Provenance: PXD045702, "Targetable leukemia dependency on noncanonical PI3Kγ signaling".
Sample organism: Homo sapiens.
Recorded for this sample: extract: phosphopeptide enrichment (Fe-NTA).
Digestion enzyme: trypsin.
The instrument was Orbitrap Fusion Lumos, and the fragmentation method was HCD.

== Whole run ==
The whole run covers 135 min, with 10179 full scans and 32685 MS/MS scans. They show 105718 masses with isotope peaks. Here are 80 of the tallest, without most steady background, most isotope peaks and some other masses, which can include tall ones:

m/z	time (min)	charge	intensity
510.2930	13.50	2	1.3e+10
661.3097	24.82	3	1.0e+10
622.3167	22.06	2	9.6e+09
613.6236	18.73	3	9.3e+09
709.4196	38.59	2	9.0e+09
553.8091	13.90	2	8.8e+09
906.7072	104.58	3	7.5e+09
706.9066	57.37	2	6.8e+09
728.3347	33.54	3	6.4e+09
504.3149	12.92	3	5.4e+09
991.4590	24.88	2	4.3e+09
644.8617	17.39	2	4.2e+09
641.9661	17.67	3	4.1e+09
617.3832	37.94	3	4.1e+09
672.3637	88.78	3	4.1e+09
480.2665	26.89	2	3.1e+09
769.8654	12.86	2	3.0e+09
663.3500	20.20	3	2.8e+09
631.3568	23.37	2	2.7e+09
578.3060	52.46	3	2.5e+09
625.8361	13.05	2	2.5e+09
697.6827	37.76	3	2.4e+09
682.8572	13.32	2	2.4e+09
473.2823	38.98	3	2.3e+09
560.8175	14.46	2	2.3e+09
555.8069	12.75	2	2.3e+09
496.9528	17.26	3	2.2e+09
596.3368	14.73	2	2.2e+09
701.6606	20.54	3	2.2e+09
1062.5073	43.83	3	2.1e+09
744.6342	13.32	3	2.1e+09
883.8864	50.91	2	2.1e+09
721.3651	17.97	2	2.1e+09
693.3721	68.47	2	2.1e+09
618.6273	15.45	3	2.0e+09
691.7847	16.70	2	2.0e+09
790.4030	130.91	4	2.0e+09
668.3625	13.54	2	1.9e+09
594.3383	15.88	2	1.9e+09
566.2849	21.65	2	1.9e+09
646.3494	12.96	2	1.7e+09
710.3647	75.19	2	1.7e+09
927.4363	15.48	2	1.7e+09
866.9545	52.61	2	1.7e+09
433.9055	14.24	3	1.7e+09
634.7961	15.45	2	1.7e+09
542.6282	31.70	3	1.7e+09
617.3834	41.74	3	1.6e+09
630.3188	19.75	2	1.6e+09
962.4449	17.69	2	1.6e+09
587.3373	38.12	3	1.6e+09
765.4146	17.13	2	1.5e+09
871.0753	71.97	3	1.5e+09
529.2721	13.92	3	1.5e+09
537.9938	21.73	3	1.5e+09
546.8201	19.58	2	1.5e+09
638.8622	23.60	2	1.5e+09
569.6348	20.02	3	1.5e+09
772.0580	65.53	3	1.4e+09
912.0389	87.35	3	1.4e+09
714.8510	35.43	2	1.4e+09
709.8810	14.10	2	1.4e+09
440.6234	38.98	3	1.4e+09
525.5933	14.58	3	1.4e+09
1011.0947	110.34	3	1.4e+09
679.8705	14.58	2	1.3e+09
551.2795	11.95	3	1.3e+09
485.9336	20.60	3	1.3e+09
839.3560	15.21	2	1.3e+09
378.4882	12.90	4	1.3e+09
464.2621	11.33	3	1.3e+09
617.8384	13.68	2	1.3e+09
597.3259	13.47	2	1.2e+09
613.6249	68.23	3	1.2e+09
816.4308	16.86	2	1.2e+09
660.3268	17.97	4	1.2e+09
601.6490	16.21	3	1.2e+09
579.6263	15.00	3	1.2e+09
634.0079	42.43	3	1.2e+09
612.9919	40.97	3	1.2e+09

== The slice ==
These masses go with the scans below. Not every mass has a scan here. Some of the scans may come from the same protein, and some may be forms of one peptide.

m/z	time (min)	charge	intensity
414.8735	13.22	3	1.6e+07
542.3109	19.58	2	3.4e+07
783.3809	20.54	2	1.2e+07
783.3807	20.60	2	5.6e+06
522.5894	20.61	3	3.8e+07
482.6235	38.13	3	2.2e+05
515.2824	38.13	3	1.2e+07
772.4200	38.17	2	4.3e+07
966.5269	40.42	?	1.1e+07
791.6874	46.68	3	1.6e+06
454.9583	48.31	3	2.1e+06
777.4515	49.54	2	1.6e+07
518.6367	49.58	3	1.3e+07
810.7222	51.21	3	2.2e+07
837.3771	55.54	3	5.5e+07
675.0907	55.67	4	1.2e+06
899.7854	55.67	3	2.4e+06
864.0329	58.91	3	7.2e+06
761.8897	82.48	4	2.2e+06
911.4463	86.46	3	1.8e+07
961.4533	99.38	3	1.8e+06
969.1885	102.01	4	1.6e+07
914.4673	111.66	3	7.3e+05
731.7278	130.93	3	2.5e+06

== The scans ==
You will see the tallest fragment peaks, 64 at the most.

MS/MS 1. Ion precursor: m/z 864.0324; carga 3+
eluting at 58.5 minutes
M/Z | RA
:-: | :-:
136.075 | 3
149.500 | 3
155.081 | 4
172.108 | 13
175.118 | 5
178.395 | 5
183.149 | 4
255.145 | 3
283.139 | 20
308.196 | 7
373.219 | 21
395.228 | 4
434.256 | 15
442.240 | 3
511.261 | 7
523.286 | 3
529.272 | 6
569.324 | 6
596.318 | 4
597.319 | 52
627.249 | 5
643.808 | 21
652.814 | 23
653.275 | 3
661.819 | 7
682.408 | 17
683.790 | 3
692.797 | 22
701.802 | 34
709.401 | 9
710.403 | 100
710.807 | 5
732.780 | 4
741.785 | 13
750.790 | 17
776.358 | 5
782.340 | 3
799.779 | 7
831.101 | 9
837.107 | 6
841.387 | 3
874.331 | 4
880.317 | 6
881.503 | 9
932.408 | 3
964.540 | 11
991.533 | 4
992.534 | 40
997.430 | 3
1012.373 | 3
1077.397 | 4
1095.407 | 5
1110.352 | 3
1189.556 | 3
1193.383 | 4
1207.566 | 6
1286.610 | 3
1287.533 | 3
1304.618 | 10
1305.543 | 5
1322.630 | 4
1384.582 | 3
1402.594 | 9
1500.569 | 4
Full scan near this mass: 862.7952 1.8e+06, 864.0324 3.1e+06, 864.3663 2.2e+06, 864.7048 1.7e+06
First choice: (tmtpro)-EYIPGQPPLSQS(ph)S(ph)DSS(ph)PTR, probability 40%; alternatively (tmtpro)-EYIPGQPPLS(ph)QSS(ph)DSS(ph)PTR, probability 25%; alternatively (tmtpro)-EYIPGQPPLS(ph)QS(ph)SDSS(ph)PTR, probability 25%
The site of the modification is ambiguous.
Source protein: Bifunctional glutamate/proline--tRNA ligase (EPRS1, P07814)
Annotation (best match): 175.12 [y1], 373.22 [y3], 627.25 [y5], 799.78 [y13^2+], 434.26 [b1], 597.32 [b2], 710.40 [b3], 992.53 [b6], 442.24 [y4-H3PO4], 529.27 [y5-H3PO4], 1193.38 [y10-H3PO4], 1500.57 [y13-H3PO4], 750.79 [y13-H3PO4^2+], 569.32 [a2], 682.41 [a3], 964.54 [a6], 155.08 [int. PG], 283.14 [int. PGQ], 308.20 [int. PPL], 395.23 [int. PPLS], 523.29 [int. PPLSQ], 136.08 [imm Y]

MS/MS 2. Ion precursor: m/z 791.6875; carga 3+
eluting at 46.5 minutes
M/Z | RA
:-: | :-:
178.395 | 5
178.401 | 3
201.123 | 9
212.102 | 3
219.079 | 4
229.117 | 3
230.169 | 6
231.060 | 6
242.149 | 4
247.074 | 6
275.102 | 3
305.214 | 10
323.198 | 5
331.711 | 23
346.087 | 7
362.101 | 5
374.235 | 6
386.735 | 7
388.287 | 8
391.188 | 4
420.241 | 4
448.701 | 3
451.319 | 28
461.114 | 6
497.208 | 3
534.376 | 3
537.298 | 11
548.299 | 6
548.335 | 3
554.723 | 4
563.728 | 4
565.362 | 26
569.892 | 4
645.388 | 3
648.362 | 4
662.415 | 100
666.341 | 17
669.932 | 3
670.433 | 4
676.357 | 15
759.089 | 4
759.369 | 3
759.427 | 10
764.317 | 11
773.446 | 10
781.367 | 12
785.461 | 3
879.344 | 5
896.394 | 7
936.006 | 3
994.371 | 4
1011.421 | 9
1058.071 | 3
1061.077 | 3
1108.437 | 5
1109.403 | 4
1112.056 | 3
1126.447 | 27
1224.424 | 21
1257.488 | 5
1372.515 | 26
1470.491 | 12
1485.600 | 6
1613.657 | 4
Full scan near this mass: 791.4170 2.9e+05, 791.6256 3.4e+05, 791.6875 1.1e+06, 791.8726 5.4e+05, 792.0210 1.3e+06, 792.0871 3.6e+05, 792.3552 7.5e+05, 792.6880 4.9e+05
First choice: (tmtpro)-S(ph)YEDDDDMDLQPNK(tmtpro), probability 99%
Source protein: Mini-chromosome maintenance complex-binding protein (MCMBP, Q9BTE3)
Annotation: 451.32 [y1], 565.36 [y2], 662.42 [y3], 331.71 [y3^2+], 764.32 [b3], 879.34 [b4], 994.37 [b5], 1109.40 [b6], 1224.42 [b7], 1470.49 [b9], 548.34 [y2-NH3], 645.39 [y3-NH3], 323.20 [y3-NH3^2+], 773.45 [y4-NH3], 537.30 [b2-H3PO4], 666.34 [b3-H3PO4], 781.37 [b4-H3PO4], 896.39 [b5-H3PO4], 1011.42 [b6-H3PO4], 1126.45 [b7-H3PO4], 1257.49 [b8-H3PO4], 1372.52 [b9-H3PO4], 1485.60 [b10-H3PO4], 1613.66 [b11-H3PO4], 201.12 [int. DL-CO], 212.10 [int. PN], 219.08 [int. DM-CO], 229.12 [int. DL], 231.06 [int. DD], 242.15 [int. LQ], 247.07 [int. DM], 346.09 [int. DDD], 362.10 [int. DDM], 461.11 [int. DDDD], 305.21 [intact tag]

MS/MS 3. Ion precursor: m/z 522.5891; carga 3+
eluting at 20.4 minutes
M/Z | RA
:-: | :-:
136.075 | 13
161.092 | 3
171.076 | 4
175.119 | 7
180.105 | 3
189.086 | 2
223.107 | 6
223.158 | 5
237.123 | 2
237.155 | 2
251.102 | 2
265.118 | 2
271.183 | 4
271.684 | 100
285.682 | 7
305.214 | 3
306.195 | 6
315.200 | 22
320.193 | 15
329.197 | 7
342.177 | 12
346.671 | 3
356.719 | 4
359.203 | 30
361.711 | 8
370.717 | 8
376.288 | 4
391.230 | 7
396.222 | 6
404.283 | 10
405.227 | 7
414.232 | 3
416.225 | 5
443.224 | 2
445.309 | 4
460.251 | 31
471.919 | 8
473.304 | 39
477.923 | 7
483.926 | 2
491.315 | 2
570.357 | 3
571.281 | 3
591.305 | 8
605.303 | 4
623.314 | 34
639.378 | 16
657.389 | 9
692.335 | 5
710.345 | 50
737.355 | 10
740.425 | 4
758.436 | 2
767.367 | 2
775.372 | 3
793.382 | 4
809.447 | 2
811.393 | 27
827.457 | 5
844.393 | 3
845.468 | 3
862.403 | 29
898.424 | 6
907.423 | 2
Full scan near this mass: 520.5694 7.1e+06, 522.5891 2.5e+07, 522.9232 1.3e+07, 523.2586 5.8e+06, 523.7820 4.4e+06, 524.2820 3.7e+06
First choice: (tmtpro)-VS(ph)PSTSYTPSR, probability 99%
Source protein: Mini-chromosome maintenance complex-binding protein (MCMBP, Q9BTE3)
Annotation: 175.12 [y1], 359.20 [y3], 180.11 [y3^2+], 460.25 [y4], 623.31 [y5], 710.35 [y6], 811.39 [y7], 898.42 [y8], 404.28 [b1], 571.28 [b2], 342.18 [y3-NH3], 443.22 [y4-NH3], 605.30 [y5-H2O], 692.34 [y6-H2O], 346.67 [y6-H2O^2+], 793.38 [y7-H2O], 473.30 [b2-H3PO4], 570.36 [b3-H3PO4], 657.39 [b4-H3PO4], 737.36 [b4-H2O], 758.44 [b5-H3PO4], 845.47 [b6-H3PO4], 376.29 [a1], 161.09 [int. ST-CO], 171.08 [int. ST-H2O], 189.09 [int. ST], 223.11 [int. SY-CO], 237.12 [int. YT-CO], 251.10 [int. SY], 265.12 [int. YT], 136.08 [imm Y], 305.21 [intact tag]

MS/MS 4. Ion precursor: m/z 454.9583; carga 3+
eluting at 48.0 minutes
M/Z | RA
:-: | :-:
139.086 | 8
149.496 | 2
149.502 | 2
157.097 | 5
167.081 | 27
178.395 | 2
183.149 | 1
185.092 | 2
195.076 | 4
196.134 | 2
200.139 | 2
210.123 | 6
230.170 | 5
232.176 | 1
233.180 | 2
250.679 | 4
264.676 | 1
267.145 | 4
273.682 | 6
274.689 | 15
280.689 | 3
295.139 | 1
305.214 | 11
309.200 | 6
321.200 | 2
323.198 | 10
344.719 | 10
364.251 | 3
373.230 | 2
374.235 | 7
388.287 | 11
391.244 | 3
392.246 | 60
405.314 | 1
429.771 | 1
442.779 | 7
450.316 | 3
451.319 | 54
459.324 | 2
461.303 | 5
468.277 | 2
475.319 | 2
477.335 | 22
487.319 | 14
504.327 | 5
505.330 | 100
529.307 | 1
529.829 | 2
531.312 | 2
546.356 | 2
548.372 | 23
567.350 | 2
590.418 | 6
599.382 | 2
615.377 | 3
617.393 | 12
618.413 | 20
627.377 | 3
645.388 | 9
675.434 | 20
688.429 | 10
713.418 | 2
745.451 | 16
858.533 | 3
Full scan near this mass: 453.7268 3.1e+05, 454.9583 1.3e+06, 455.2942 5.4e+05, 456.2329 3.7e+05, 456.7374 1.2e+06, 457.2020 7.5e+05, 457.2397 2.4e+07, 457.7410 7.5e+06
First choice: (tmtpro)-SLLGIRLMR, probability 95%
Source protein: Isoform 2 of Ras-related protein Rab-15 (RAB15, P59190-2)
Annotation: 210.12 [y3^2+], 688.43 [y5], 344.72 [y5^2+], 745.45 [y6], 373.23 [y6^2+], 858.53 [y7], 429.77 [y7^2+], 392.25 [b1], 505.33 [b2], 618.41 [b3], 675.43 [b4], 487.32 [b2-H2O], 364.25 [a1], 477.34 [a2], 590.42 [a3], 305.21 [intact tag]

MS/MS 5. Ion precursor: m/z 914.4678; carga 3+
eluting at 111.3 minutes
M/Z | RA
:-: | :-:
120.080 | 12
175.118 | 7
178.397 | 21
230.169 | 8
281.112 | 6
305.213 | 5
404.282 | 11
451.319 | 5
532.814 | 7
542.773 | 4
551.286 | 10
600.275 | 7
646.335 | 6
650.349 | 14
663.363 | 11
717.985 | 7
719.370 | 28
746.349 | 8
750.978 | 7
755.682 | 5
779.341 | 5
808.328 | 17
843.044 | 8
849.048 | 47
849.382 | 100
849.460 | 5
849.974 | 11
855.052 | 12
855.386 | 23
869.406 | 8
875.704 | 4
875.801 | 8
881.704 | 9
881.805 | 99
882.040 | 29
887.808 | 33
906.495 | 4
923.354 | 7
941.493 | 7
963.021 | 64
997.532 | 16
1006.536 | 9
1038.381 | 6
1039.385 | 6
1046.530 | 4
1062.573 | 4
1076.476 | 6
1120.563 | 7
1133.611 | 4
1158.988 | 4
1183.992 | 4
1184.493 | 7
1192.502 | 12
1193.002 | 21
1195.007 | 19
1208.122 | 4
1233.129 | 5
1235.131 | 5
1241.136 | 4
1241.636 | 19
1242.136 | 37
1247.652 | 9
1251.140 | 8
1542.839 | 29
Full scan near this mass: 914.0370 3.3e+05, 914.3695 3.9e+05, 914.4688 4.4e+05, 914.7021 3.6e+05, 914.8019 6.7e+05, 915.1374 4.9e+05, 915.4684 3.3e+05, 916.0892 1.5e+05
First choice: (tmtpro)-VMDS(ph)PERPVVNANVSVPLMFR, probability 99%
Source protein: Spindle and centriole-associated protein 1 (SPICE1, Q8N0Z3)
Annotation: 175.12 [y1], 663.36 [y5], 849.46 [y7], 1062.57 [y9], 1133.61 [y10], 1247.65 [y11], 1542.84 [y14], 849.97 [y15^2+], 963.02 [y17^2+], 1046.53 [y18^2+], 404.28 [b1], 650.35 [b3], 600.28 [b7^2+], 646.34 [y5-NH3], 997.53 [y18-H3PO4^2+], 1120.56 [y20-H3PO4^2+], 719.37 [b4-H3PO4], 551.29 [b7-H3PO4^2+], 941.49 [b15-H3PO4^2+], 881.81 [precursor-H3PO4^3+], 120.08 [imm F], 305.21 [intact tag]

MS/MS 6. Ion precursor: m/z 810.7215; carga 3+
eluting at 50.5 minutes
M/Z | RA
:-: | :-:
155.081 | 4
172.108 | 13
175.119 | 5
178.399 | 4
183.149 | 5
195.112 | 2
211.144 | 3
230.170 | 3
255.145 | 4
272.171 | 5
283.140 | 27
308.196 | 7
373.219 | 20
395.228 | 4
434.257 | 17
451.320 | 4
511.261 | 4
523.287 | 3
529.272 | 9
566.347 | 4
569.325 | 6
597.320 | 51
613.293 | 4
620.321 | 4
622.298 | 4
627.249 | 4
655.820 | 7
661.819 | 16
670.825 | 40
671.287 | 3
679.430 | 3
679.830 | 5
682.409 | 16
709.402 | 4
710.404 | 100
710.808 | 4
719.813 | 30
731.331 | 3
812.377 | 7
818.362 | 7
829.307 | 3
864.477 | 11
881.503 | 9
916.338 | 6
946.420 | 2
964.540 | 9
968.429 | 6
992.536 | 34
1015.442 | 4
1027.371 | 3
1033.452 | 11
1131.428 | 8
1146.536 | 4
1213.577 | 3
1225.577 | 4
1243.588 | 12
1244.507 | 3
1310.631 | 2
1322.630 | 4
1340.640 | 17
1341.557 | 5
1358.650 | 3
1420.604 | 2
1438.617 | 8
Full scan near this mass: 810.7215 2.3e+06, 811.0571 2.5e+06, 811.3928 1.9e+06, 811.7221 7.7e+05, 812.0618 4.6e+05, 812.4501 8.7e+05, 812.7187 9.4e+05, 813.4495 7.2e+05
First choice: (tmtpro)-EYIPGQPPLSQSSDSS(ph)PTR, probability 75%; alternatively (tmtpro)-EYIPGQPPLSQSSDS(ph)SPTR, probability 20%
The site of the modification is ambiguous.
Source protein: Bifunctional glutamate/proline--tRNA ligase (EPRS1, P07814)
Annotation (best match): 175.12 [y1], 373.22 [y3], 627.25 [y5], 829.31 [y7], 916.34 [y8], 1131.43 [y10], 1244.51 [y11], 1341.56 [y12], 671.29 [y12^2+], 1438.62 [y13], 719.81 [y13^2+], 434.26 [b1], 597.32 [b2], 710.40 [b3], 864.48 [b5], 992.54 [b6], 529.27 [y5-H3PO4], 731.33 [y7-H3PO4], 818.36 [y8-H3PO4], 946.42 [y9-H3PO4], 1027.37 [y9-NH3], 1033.45 [y10-H3PO4], 1146.54 [y11-H3PO4], 1243.59 [y12-H3PO4], 622.30 [y12-H3PO4^2+], 1340.64 [y13-H3PO4], 1420.60 [y13-H2O], 670.83 [y13-H3PO4^2+], 710.81 [y13-H2O^2+], 569.33 [a2], 682.41 [a3], 964.54 [a6], 155.08 [int. PG], 183.15 [int. IP-CO], 195.11 [int. PP], 211.14 [int. IP], 283.14 [int. PGQ], 308.20 [int. PPL], 395.23 [int. PPLS], 523.29 [int. PPLSQ]

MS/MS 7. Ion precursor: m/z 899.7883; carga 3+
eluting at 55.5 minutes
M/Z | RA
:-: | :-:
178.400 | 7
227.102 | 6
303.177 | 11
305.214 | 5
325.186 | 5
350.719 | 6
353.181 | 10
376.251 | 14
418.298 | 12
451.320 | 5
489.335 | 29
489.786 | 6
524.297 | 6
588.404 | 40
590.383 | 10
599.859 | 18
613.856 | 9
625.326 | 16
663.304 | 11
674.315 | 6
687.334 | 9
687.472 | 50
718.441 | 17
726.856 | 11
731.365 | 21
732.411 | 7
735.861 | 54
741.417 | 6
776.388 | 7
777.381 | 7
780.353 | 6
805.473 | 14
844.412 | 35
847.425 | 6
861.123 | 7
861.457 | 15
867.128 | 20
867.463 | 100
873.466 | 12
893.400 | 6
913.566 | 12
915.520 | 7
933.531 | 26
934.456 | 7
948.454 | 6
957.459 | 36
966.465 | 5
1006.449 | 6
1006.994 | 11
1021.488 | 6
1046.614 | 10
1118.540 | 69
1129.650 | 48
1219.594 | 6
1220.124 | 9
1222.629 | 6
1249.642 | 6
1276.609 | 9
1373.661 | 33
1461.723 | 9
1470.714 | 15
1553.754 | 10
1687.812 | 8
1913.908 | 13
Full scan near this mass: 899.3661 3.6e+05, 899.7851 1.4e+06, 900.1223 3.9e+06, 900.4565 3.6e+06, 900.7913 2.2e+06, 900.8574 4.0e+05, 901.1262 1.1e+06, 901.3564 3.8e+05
First choice: (tmtpro)-IATQSQIT(ph)PPGTPSSALSSGEQR, probability 99%
Source protein: Spindle and centriole-associated protein 1 (SPICE1, Q8N0Z3)
Annotation: 303.18 [y2], 663.30 [y6], 776.39 [y7], 847.43 [y8], 934.46 [y9], 1021.49 [y10], 1118.54 [y11], 1219.59 [y12], 1276.61 [y13], 1373.66 [y14], 687.33 [y14^2+], 1470.71 [y15], 735.86 [y15^2+], 418.30 [b1], 489.34 [b2], 590.38 [b3], 718.44 [b4], 805.47 [b5], 933.53 [b6], 1046.61 [b7], 726.86 [y15-H2O^2+], 1553.75 [y16-H3PO4], 777.38 [y16-H3PO4^2+], 915.52 [b6-H2O], 1129.65 [b8-H3PO4], 1461.72 [b11-NH3], 867.13 [precursor-H3PO4^3+], 353.18 [int. PPGT], 305.21 [intact tag]

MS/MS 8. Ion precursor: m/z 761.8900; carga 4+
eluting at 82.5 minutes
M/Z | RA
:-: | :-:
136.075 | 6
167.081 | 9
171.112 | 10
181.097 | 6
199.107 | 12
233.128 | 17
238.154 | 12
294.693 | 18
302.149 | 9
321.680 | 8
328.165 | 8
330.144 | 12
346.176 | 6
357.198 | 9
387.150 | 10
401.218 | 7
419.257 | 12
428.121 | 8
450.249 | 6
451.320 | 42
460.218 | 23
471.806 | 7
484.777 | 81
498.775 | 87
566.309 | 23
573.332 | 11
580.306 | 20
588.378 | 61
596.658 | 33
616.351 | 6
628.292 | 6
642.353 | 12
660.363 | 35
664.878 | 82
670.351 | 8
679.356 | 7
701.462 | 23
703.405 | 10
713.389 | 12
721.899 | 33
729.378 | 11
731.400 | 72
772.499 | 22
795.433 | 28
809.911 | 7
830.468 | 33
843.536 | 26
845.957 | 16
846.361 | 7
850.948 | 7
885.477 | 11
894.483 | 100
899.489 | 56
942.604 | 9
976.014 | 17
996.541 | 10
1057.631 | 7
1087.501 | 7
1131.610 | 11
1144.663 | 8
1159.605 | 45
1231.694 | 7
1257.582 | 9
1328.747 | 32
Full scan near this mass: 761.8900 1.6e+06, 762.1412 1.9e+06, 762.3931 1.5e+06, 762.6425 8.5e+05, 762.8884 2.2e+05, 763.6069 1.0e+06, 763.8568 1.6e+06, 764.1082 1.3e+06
First choice: (tmtpro)-GGPGSAVS(ph)PYPTFNPSSDVAALHK(tmtpro), probability 99%
Source protein: Annexin A1 (ANXA1, P04083)
Annotation: 451.32 [y1], 588.38 [y2], 294.69 [y2^2+], 701.46 [y3], 772.50 [y4], 843.54 [y5], 942.60 [y6], 471.81 [y6^2+], 1057.63 [y7], 1144.66 [y8], 1231.69 [y9], 616.35 [y9^2+], 1328.75 [y10], 664.88 [y10^2+], 721.90 [y11^2+], 795.43 [y12^2+], 845.96 [y13^2+], 894.48 [y14^2+], 596.66 [y14^3+], 976.01 [y15^2+], 419.26 [b2], 573.33 [b4], 660.36 [b5], 731.40 [b6], 830.47 [b7], 1257.58 [b10], 885.48 [y14-H2O^2+], 642.35 [b5-H2O], 713.39 [b6-H2O], 899.49 [b8-H3PO4], 996.54 [b9-H3PO4], 1159.61 [b10-H3PO4], 703.41 [a6], 171.11 [int. AV], 181.10 [int. PT-H2O], 199.11 [int. PT], 328.17 [int. PTF-H2O], 346.18 [int. PTF], 387.15 [int. PSSD], 428.12 [int. S(ph)PY], 460.22 [int. PTFN], 136.08 [imm Y]

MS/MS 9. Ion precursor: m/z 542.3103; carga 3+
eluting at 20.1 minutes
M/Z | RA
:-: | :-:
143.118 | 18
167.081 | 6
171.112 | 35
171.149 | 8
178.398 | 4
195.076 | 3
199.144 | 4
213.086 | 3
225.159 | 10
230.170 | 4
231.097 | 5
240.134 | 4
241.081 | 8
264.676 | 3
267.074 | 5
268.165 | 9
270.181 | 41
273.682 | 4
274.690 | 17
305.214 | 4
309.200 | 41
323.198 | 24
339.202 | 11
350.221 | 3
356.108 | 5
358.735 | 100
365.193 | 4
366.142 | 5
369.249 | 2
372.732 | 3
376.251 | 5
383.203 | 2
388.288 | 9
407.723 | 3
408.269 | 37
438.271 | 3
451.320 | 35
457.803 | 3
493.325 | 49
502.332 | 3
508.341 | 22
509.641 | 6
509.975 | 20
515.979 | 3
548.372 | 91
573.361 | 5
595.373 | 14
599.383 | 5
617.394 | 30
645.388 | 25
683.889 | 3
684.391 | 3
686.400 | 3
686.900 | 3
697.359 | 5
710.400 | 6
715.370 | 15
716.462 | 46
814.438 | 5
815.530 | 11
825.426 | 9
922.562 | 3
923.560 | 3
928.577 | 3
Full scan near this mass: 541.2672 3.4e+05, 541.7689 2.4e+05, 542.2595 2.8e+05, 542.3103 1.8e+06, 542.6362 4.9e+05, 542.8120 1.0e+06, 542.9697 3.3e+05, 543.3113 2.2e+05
First choice: no reliable match

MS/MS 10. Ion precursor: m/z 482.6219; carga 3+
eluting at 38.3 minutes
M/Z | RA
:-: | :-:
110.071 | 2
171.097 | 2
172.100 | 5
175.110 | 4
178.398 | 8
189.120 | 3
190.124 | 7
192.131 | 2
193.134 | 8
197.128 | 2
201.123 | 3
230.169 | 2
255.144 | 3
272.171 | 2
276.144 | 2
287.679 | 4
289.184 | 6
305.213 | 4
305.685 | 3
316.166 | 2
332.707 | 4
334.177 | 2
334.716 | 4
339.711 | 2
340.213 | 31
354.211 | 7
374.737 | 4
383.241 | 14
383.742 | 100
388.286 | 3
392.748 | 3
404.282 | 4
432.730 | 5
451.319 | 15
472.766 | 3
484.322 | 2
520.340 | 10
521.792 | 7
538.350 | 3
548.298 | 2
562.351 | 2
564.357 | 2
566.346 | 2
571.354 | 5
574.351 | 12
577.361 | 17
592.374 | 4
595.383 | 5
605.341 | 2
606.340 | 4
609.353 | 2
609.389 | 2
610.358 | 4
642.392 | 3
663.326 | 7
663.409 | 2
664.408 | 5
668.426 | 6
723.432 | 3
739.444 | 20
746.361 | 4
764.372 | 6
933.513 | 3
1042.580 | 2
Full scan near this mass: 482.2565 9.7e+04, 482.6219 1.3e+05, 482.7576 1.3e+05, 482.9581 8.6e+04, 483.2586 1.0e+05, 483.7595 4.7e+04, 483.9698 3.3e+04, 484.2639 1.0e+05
First choice: (tmtpro)-VHS(-h2o)PPASLVPR, probability 85%
Source protein: Mini-chromosome maintenance complex-binding protein (MCMBP, Q9BTE3)
Annotation: 272.17 [y2], 484.32 [y4], 571.35 [y5], 642.39 [y6], 739.44 [y7], 1042.58 [y10], 521.79 [y10^2+], 404.28 [b1], 610.36 [b3], 305.69 [b3^2+], 354.21 [b4^2+], 255.14 [y2-NH3], 472.77 [b7-H2O^2+], 723.43 [precursor^2+], 110.07 [imm H], 305.21 [intact tag]

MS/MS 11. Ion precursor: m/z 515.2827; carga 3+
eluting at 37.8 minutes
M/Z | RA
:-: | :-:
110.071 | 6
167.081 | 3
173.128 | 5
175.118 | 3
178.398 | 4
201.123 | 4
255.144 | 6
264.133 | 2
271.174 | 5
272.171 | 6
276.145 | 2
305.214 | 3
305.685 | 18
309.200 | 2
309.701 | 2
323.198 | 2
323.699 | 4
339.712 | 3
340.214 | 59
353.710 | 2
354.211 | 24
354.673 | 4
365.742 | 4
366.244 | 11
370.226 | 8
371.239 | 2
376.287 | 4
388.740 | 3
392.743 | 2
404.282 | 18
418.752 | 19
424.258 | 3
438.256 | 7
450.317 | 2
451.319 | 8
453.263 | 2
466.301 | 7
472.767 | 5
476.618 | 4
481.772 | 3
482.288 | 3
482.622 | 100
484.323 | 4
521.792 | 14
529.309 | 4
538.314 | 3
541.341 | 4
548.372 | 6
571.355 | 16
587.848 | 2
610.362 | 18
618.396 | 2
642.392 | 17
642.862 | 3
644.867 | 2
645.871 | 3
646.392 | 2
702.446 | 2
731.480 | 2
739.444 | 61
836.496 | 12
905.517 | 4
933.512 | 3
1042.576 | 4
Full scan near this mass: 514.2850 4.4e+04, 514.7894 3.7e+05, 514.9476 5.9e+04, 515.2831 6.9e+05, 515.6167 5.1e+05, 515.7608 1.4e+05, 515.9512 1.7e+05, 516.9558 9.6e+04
Against scan 10, the neutral mass is about 97.98 Da heavier. Recurring here: that scan's b1, y2, y4, y5, y6 and y7. Moved by the same mass, divided by the ion's charge: that scan's b3^2+ to 354.67.
First choice: (tmtpro)-VHS(ph)PPASLVPR, probability 99%
Source protein: Mini-chromosome maintenance complex-binding protein (MCMBP, Q9BTE3)
Annotation: 175.12 [y1], 272.17 [y2], 371.24 [y3], 484.32 [y4], 571.36 [y5], 642.39 [y6], 739.44 [y7], 370.23 [y7^2+], 836.50 [y8], 418.75 [y8^2+], 404.28 [b1], 541.34 [b2], 271.17 [b2^2+], 354.67 [b3^2+], 255.14 [y2-NH3], 354.21 [y3-NH3], 905.52 [y9-H3PO4], 453.26 [y9-H3PO4^2+], 1042.58 [y10-H3PO4], 521.79 [y10-H3PO4^2+], 610.36 [b3-H3PO4], 305.69 [b3-H3PO4^2+], 438.26 [b6-H3PO4^2+], 481.77 [b7-H3PO4^2+], 538.31 [b8-H3PO4^2+], 587.85 [b9-H3PO4^2+], 376.29 [a1], 482.62 [precursor-H3PO4^3+], 173.13 [int. SL-CO], 201.12 [int. SL], 110.07 [imm H], 305.21 [intact tag]

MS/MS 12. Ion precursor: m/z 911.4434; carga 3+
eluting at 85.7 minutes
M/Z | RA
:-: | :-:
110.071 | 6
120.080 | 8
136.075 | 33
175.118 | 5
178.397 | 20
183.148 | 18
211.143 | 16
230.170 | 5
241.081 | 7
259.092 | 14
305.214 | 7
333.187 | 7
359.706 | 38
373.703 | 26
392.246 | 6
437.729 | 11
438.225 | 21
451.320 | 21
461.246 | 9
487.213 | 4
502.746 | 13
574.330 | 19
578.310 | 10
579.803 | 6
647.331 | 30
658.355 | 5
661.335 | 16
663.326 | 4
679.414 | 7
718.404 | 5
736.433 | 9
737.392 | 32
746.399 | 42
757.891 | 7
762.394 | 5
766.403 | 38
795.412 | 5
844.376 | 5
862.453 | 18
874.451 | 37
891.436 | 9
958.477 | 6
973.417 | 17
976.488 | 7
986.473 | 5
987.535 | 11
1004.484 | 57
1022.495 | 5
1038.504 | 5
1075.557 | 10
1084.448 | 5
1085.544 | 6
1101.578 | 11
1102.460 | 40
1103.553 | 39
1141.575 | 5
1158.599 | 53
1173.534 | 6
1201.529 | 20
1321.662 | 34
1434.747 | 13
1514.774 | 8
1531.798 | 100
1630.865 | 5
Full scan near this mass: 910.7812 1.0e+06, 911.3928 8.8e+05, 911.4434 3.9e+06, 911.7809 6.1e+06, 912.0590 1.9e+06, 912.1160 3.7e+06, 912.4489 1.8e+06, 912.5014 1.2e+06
First choice: (tmtpro)-SGES(ph)VEEVPLYGNLHYLQTGR, probability 99%
Source protein: Signaling threshold-regulating transmembrane adapter 1 (SIT1, Q9Y3P8)
Annotation: 175.12 [y1], 333.19 [y3], 461.25 [y4], 574.33 [y5], 737.39 [y6], 874.45 [y7], 437.73 [y7^2+], 987.54 [y8], 1101.58 [y9], 1158.60 [y10], 579.80 [y10^2+], 1321.66 [y11], 661.34 [y11^2+], 1434.75 [y12], 1531.80 [y13], 766.40 [y13^2+], 1630.87 [y14], 392.25 [b1], 578.31 [b3], 844.38 [b5], 973.42 [b6], 1102.46 [b7], 1201.53 [b8], 1141.58 [y10-NH3], 1514.77 [y13-NH3], 757.89 [y13-NH3^2+], 647.33 [b4-H3PO4], 746.40 [b5-H3PO4], 1004.48 [b7-H3PO4], 1084.45 [b7-H2O], 1103.55 [b8-H3PO4], 1173.53 [a8], 183.15 [int. PL-CO], 211.14 [int. PL], 241.08 [int. EE-H2O], 259.09 [int. EE], 658.36 [int. PLYGNL], 110.07 [imm H], 136.08 [imm Y], 305.21 [intact tag]

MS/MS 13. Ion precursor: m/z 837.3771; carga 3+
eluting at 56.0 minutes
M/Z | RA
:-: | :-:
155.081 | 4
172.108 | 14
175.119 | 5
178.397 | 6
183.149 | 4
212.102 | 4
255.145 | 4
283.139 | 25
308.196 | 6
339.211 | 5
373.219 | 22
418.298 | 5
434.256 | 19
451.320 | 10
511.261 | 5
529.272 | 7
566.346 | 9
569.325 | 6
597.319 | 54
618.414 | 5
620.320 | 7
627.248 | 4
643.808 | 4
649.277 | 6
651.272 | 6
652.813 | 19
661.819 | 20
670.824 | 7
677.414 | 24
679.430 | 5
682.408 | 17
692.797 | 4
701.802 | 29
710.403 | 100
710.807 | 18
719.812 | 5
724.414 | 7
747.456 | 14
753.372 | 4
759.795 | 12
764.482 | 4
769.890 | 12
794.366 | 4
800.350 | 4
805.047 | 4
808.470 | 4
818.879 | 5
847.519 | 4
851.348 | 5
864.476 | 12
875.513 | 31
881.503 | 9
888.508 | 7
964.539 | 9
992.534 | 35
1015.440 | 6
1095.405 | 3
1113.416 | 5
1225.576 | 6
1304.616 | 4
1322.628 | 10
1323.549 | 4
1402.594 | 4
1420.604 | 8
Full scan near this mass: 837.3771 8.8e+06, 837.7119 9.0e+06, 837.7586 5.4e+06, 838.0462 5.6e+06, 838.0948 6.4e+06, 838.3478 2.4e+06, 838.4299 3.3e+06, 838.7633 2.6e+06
First choice: (tmtpro)-EYIPGQPPLSQSS(ph)DSS(ph)PTR, probability 35%; alternatively (tmtpro)-EYIPGQPPLSQS(ph)SDSS(ph)PTR, probability 30%; alternatively (tmtpro)-EYIPGQPPLS(ph)QSSDSS(ph)PTR, probability 10%; alternatively (tmtpro)-EYIPGQPPLSQSS(ph)DS(ph)SPTR, probability 10%
The site of the modification is ambiguous.
Source protein: Bifunctional glutamate/proline--tRNA ligase (EPRS1, P07814)
Annotation (best match): 175.12 [y1], 373.22 [y3], 627.25 [y5], 759.80 [y13^2+], 434.26 [b1], 597.32 [b2], 710.40 [b3], 864.48 [b5], 992.53 [b6], 529.27 [y5-H3PO4], 1113.42 [y10-H3PO4], 1323.55 [y12-H3PO4], 1420.60 [y13-H3PO4], 710.81 [y13-H3PO4^2+], 569.33 [a2], 682.41 [a3], 964.54 [a6], 155.08 [int. PG], 283.14 [int. PGQ], 308.20 [int. PPL]

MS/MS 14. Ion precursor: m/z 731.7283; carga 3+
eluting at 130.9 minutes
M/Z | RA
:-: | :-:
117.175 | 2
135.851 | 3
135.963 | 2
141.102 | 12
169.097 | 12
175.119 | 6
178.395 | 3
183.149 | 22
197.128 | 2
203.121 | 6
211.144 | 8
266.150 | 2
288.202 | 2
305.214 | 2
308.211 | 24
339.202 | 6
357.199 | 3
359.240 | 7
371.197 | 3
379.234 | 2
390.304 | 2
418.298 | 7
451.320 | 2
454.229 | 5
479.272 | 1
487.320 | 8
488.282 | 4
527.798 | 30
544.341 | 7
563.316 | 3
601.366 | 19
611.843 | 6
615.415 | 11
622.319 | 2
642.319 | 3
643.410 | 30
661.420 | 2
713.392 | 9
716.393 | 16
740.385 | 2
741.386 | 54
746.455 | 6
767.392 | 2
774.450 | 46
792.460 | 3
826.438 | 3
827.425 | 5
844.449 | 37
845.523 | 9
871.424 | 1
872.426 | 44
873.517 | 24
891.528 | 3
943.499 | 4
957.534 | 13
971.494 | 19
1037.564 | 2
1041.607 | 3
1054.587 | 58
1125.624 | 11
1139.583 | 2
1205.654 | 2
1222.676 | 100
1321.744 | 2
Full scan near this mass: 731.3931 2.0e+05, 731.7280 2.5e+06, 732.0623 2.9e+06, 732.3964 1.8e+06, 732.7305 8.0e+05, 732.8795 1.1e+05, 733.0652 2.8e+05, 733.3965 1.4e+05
First choice: (tmtpro)-LS(ph)GVMVPAPIQDLEALR, probability 99%
Source protein: Ataxin-10 (ATXN10, Q9UBB4)
Annotation: 175.12 [y1], 288.20 [y2], 359.24 [y3], 488.28 [y4], 601.37 [y5], 716.39 [y6], 844.45 [y7], 957.53 [y8], 479.27 [y8^2+], 1054.59 [y9], 527.80 [y9^2+], 1125.62 [y10], 563.32 [y10^2+], 1222.68 [y11], 611.84 [y11^2+], 1321.74 [y12], 418.30 [b1], 642.32 [b3], 741.39 [b4], 872.43 [b5], 971.49 [b6], 1139.58 [b8], 826.44 [y7-H2O], 827.43 [y7-NH3], 1037.56 [y9-NH3], 1205.65 [y11-NH3], 487.32 [b2-H3PO4], 544.34 [b3-H3PO4], 643.41 [b4-H3PO4], 774.45 [b5-H3PO4], 873.52 [b6-H3PO4], 1041.61 [b8-H3PO4], 390.30 [a1], 713.39 [a4], 943.50 [a6], 141.10 [int. PA-CO], 169.10 [int. PA], 183.15 [int. PI-CO], 197.13 [int. VP], 211.14 [int. PI], 266.15 [int. PAP], 339.20 [int. PIQ], 379.23 [int. PAPI], 454.23 [int. PIQD], 622.32 [int. PAPIQD], 305.21 [intact tag]

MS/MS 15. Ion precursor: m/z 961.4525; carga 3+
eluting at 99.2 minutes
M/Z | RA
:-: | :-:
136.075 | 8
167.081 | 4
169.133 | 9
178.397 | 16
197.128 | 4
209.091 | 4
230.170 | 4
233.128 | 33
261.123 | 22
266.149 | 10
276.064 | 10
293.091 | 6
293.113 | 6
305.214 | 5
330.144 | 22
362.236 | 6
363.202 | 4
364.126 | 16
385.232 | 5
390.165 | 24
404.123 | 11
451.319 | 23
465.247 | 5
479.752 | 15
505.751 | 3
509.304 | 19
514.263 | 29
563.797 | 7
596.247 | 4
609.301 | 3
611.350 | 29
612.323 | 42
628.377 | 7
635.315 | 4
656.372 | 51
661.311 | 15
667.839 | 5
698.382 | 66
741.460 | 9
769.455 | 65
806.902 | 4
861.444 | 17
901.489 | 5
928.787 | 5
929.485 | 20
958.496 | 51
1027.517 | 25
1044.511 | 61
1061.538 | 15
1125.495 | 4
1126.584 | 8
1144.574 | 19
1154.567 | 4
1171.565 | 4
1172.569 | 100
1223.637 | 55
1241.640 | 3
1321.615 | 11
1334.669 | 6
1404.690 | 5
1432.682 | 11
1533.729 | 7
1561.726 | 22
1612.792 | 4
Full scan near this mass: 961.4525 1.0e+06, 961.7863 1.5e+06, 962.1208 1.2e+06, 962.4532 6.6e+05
First choice: (tmtpro)-GFFIC(cam)DQPYEPVS(ph)PYSC(cam)K(tmtpro), probability 99%
Source protein: Bifunctional glutamate/proline--tRNA ligase (EPRS1, P07814)
Annotation: 451.32 [y1], 611.35 [y2], 698.38 [y3], 861.44 [y4], 958.50 [y5], 479.75 [y5^2+], 1125.50 [y6], 1321.62 [y8], 661.31 [y8^2+], 362.24 [b1], 509.30 [b2], 656.37 [b3], 769.46 [b4], 929.49 [b5], 1044.51 [b6], 1172.57 [b7], 1432.68 [b9], 1561.73 [b10], 1027.52 [y6-H3PO4], 514.26 [y6-H3PO4^2+], 1126.58 [y7-H3PO4], 563.80 [y7-H3PO4^2+], 1223.64 [y8-H3PO4], 612.32 [y8-H3PO4^2+], 1612.79 [y11-H3PO4], 806.90 [y11-H3PO4^2+], 1154.57 [b7-H2O], 628.38 [a3], 741.46 [a4], 901.49 [a5], 1144.57 [a7], 1404.69 [a9], 1533.73 [a10], 928.79 [precursor-H3PO4^3+], 169.13 [int. PV-CO], 197.13 [int. PV], 233.13 [int. PY-CO], 261.12 [int. PY], 276.06 [int. C(cam)D], 293.11 [int. YE], 364.13 [int. PVS(ph)], 390.17 [int. PYE], 404.12 [int. C(cam)DQ], 136.08 [imm Y], 305.21 [intact tag]

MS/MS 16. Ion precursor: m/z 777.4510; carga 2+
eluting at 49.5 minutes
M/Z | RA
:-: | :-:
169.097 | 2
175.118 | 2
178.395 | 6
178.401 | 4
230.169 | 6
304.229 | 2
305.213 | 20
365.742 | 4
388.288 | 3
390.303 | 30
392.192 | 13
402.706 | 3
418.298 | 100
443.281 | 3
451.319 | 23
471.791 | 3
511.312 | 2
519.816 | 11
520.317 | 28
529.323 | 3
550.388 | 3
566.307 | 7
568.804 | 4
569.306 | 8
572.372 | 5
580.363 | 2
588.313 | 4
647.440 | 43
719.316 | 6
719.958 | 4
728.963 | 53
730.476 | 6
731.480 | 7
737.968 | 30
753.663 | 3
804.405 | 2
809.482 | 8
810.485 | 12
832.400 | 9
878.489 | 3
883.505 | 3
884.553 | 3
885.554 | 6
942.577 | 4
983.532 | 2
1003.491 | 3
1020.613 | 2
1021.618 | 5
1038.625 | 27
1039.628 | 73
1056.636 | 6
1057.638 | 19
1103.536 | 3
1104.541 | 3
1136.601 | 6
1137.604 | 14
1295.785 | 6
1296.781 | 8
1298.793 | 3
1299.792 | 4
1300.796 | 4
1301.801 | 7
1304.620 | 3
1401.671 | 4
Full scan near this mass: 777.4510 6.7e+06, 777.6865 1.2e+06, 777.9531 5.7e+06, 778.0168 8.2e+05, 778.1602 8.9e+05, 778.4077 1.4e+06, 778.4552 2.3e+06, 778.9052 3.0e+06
First choice: (tmtpro)-IPGPGT(ph)PVK(tmtpro), probability 99%
Source protein: Signaling threshold-regulating transmembrane adapter 1 (SIT1, Q9Y3P8)
Annotation: 451.32 [y1], 550.39 [y2], 647.44 [y3], 1136.60 [y8], 568.80 [y8^2+], 418.30 [b1], 572.37 [b3], 730.48 [y4-H3PO4], 365.74 [y4-H3PO4^2+], 884.55 [y6-H3PO4], 1038.63 [y8-H3PO4], 519.82 [y8-H3PO4^2+], 809.48 [b6-H3PO4], 390.30 [a1], 305.21 [intact tag]

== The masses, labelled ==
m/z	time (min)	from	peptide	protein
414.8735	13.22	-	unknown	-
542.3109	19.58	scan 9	unknown	-
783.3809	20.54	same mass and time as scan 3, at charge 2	(tmtpro)-VS(ph)PSTSYTPSR	MCMBP
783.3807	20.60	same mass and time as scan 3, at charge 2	(tmtpro)-VS(ph)PSTSYTPSR	MCMBP
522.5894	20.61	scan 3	(tmtpro)-VS(ph)PSTSYTPSR	MCMBP
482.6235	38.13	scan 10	(tmtpro)-VHS(-h2o)PPASLVPR	MCMBP
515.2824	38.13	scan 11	(tmtpro)-VHS(ph)PPASLVPR	MCMBP
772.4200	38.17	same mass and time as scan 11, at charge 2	(tmtpro)-VHS(ph)PPASLVPR	MCMBP
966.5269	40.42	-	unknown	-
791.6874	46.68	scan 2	(tmtpro)-S(ph)YEDDDDMDLQPNK(tmtpro)	MCMBP
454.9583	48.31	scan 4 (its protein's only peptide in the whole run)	(tmtpro)-SLLGIRLMR	RAB15 (rests on one peptide)
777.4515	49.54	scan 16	(tmtpro)-IPGPGT(ph)PVK(tmtpro)	SIT1
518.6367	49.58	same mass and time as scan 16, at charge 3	(tmtpro)-IPGPGT(ph)PVK(tmtpro)	SIT1
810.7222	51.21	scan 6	(tmtpro)-EYIPGQPPLSQSSDSS(ph)PTR (site uncertain)	EPRS1
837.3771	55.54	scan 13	(tmtpro)-EYIPGQPPLSQSS(ph)DSS(ph)PTR (site uncertain)	EPRS1
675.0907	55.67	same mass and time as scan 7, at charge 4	(tmtpro)-IATQSQIT(ph)PPGTPSSALSSGEQR	SPICE1
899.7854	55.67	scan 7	(tmtpro)-IATQSQIT(ph)PPGTPSSALSSGEQR	SPICE1
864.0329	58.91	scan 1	(tmtpro)-EYIPGQPPLSQS(ph)S(ph)DSS(ph)PTR (site uncertain)	EPRS1
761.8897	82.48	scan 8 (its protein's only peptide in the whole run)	(tmtpro)-GGPGSAVS(ph)PYPTFNPSSDVAALHK(tmtpro)	ANXA1 (rests on one peptide)
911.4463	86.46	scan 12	(tmtpro)-SGES(ph)VEEVPLYGNLHYLQTGR	SIT1
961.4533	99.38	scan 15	(tmtpro)-GFFIC(cam)DQPYEPVS(ph)PYSC(cam)K(tmtpro)	EPRS1
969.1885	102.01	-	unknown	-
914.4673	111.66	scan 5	(tmtpro)-VMDS(ph)PERPVVNANVSVPLMFR	SPICE1
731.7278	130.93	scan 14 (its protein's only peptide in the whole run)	(tmtpro)-LS(ph)GVMVPAPIQDLEALR	ATXN10 (rests on one peptide)

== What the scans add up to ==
- Scans 1, 6, 13 and 15: 2 peptides of Bifunctional glutamate/proline--tRNA ligase (EPRS1, P07814). These scans cover residues 676-693 and 871-889 of its 1512 residues.
- Scans 2, 3, 10 and 11: 3 peptides of Mini-chromosome maintenance complex-binding protein (MCMBP, Q9BTE3). These scans cover residues 153-163, 167-180 and 296-306 of its 642 residues.
- Scans 5 and 7: 2 peptides of Spindle and centriole-associated protein 1 (SPICE1, Q8N0Z3). These scans cover residues 228-250 and 474-494 of its 855 residues.
- Scans 12 and 16: 2 peptides of Signaling threshold-regulating transmembrane adapter 1 (SIT1, Q9Y3P8). These scans cover residues 80-100 and 139-147 of its 196 residues.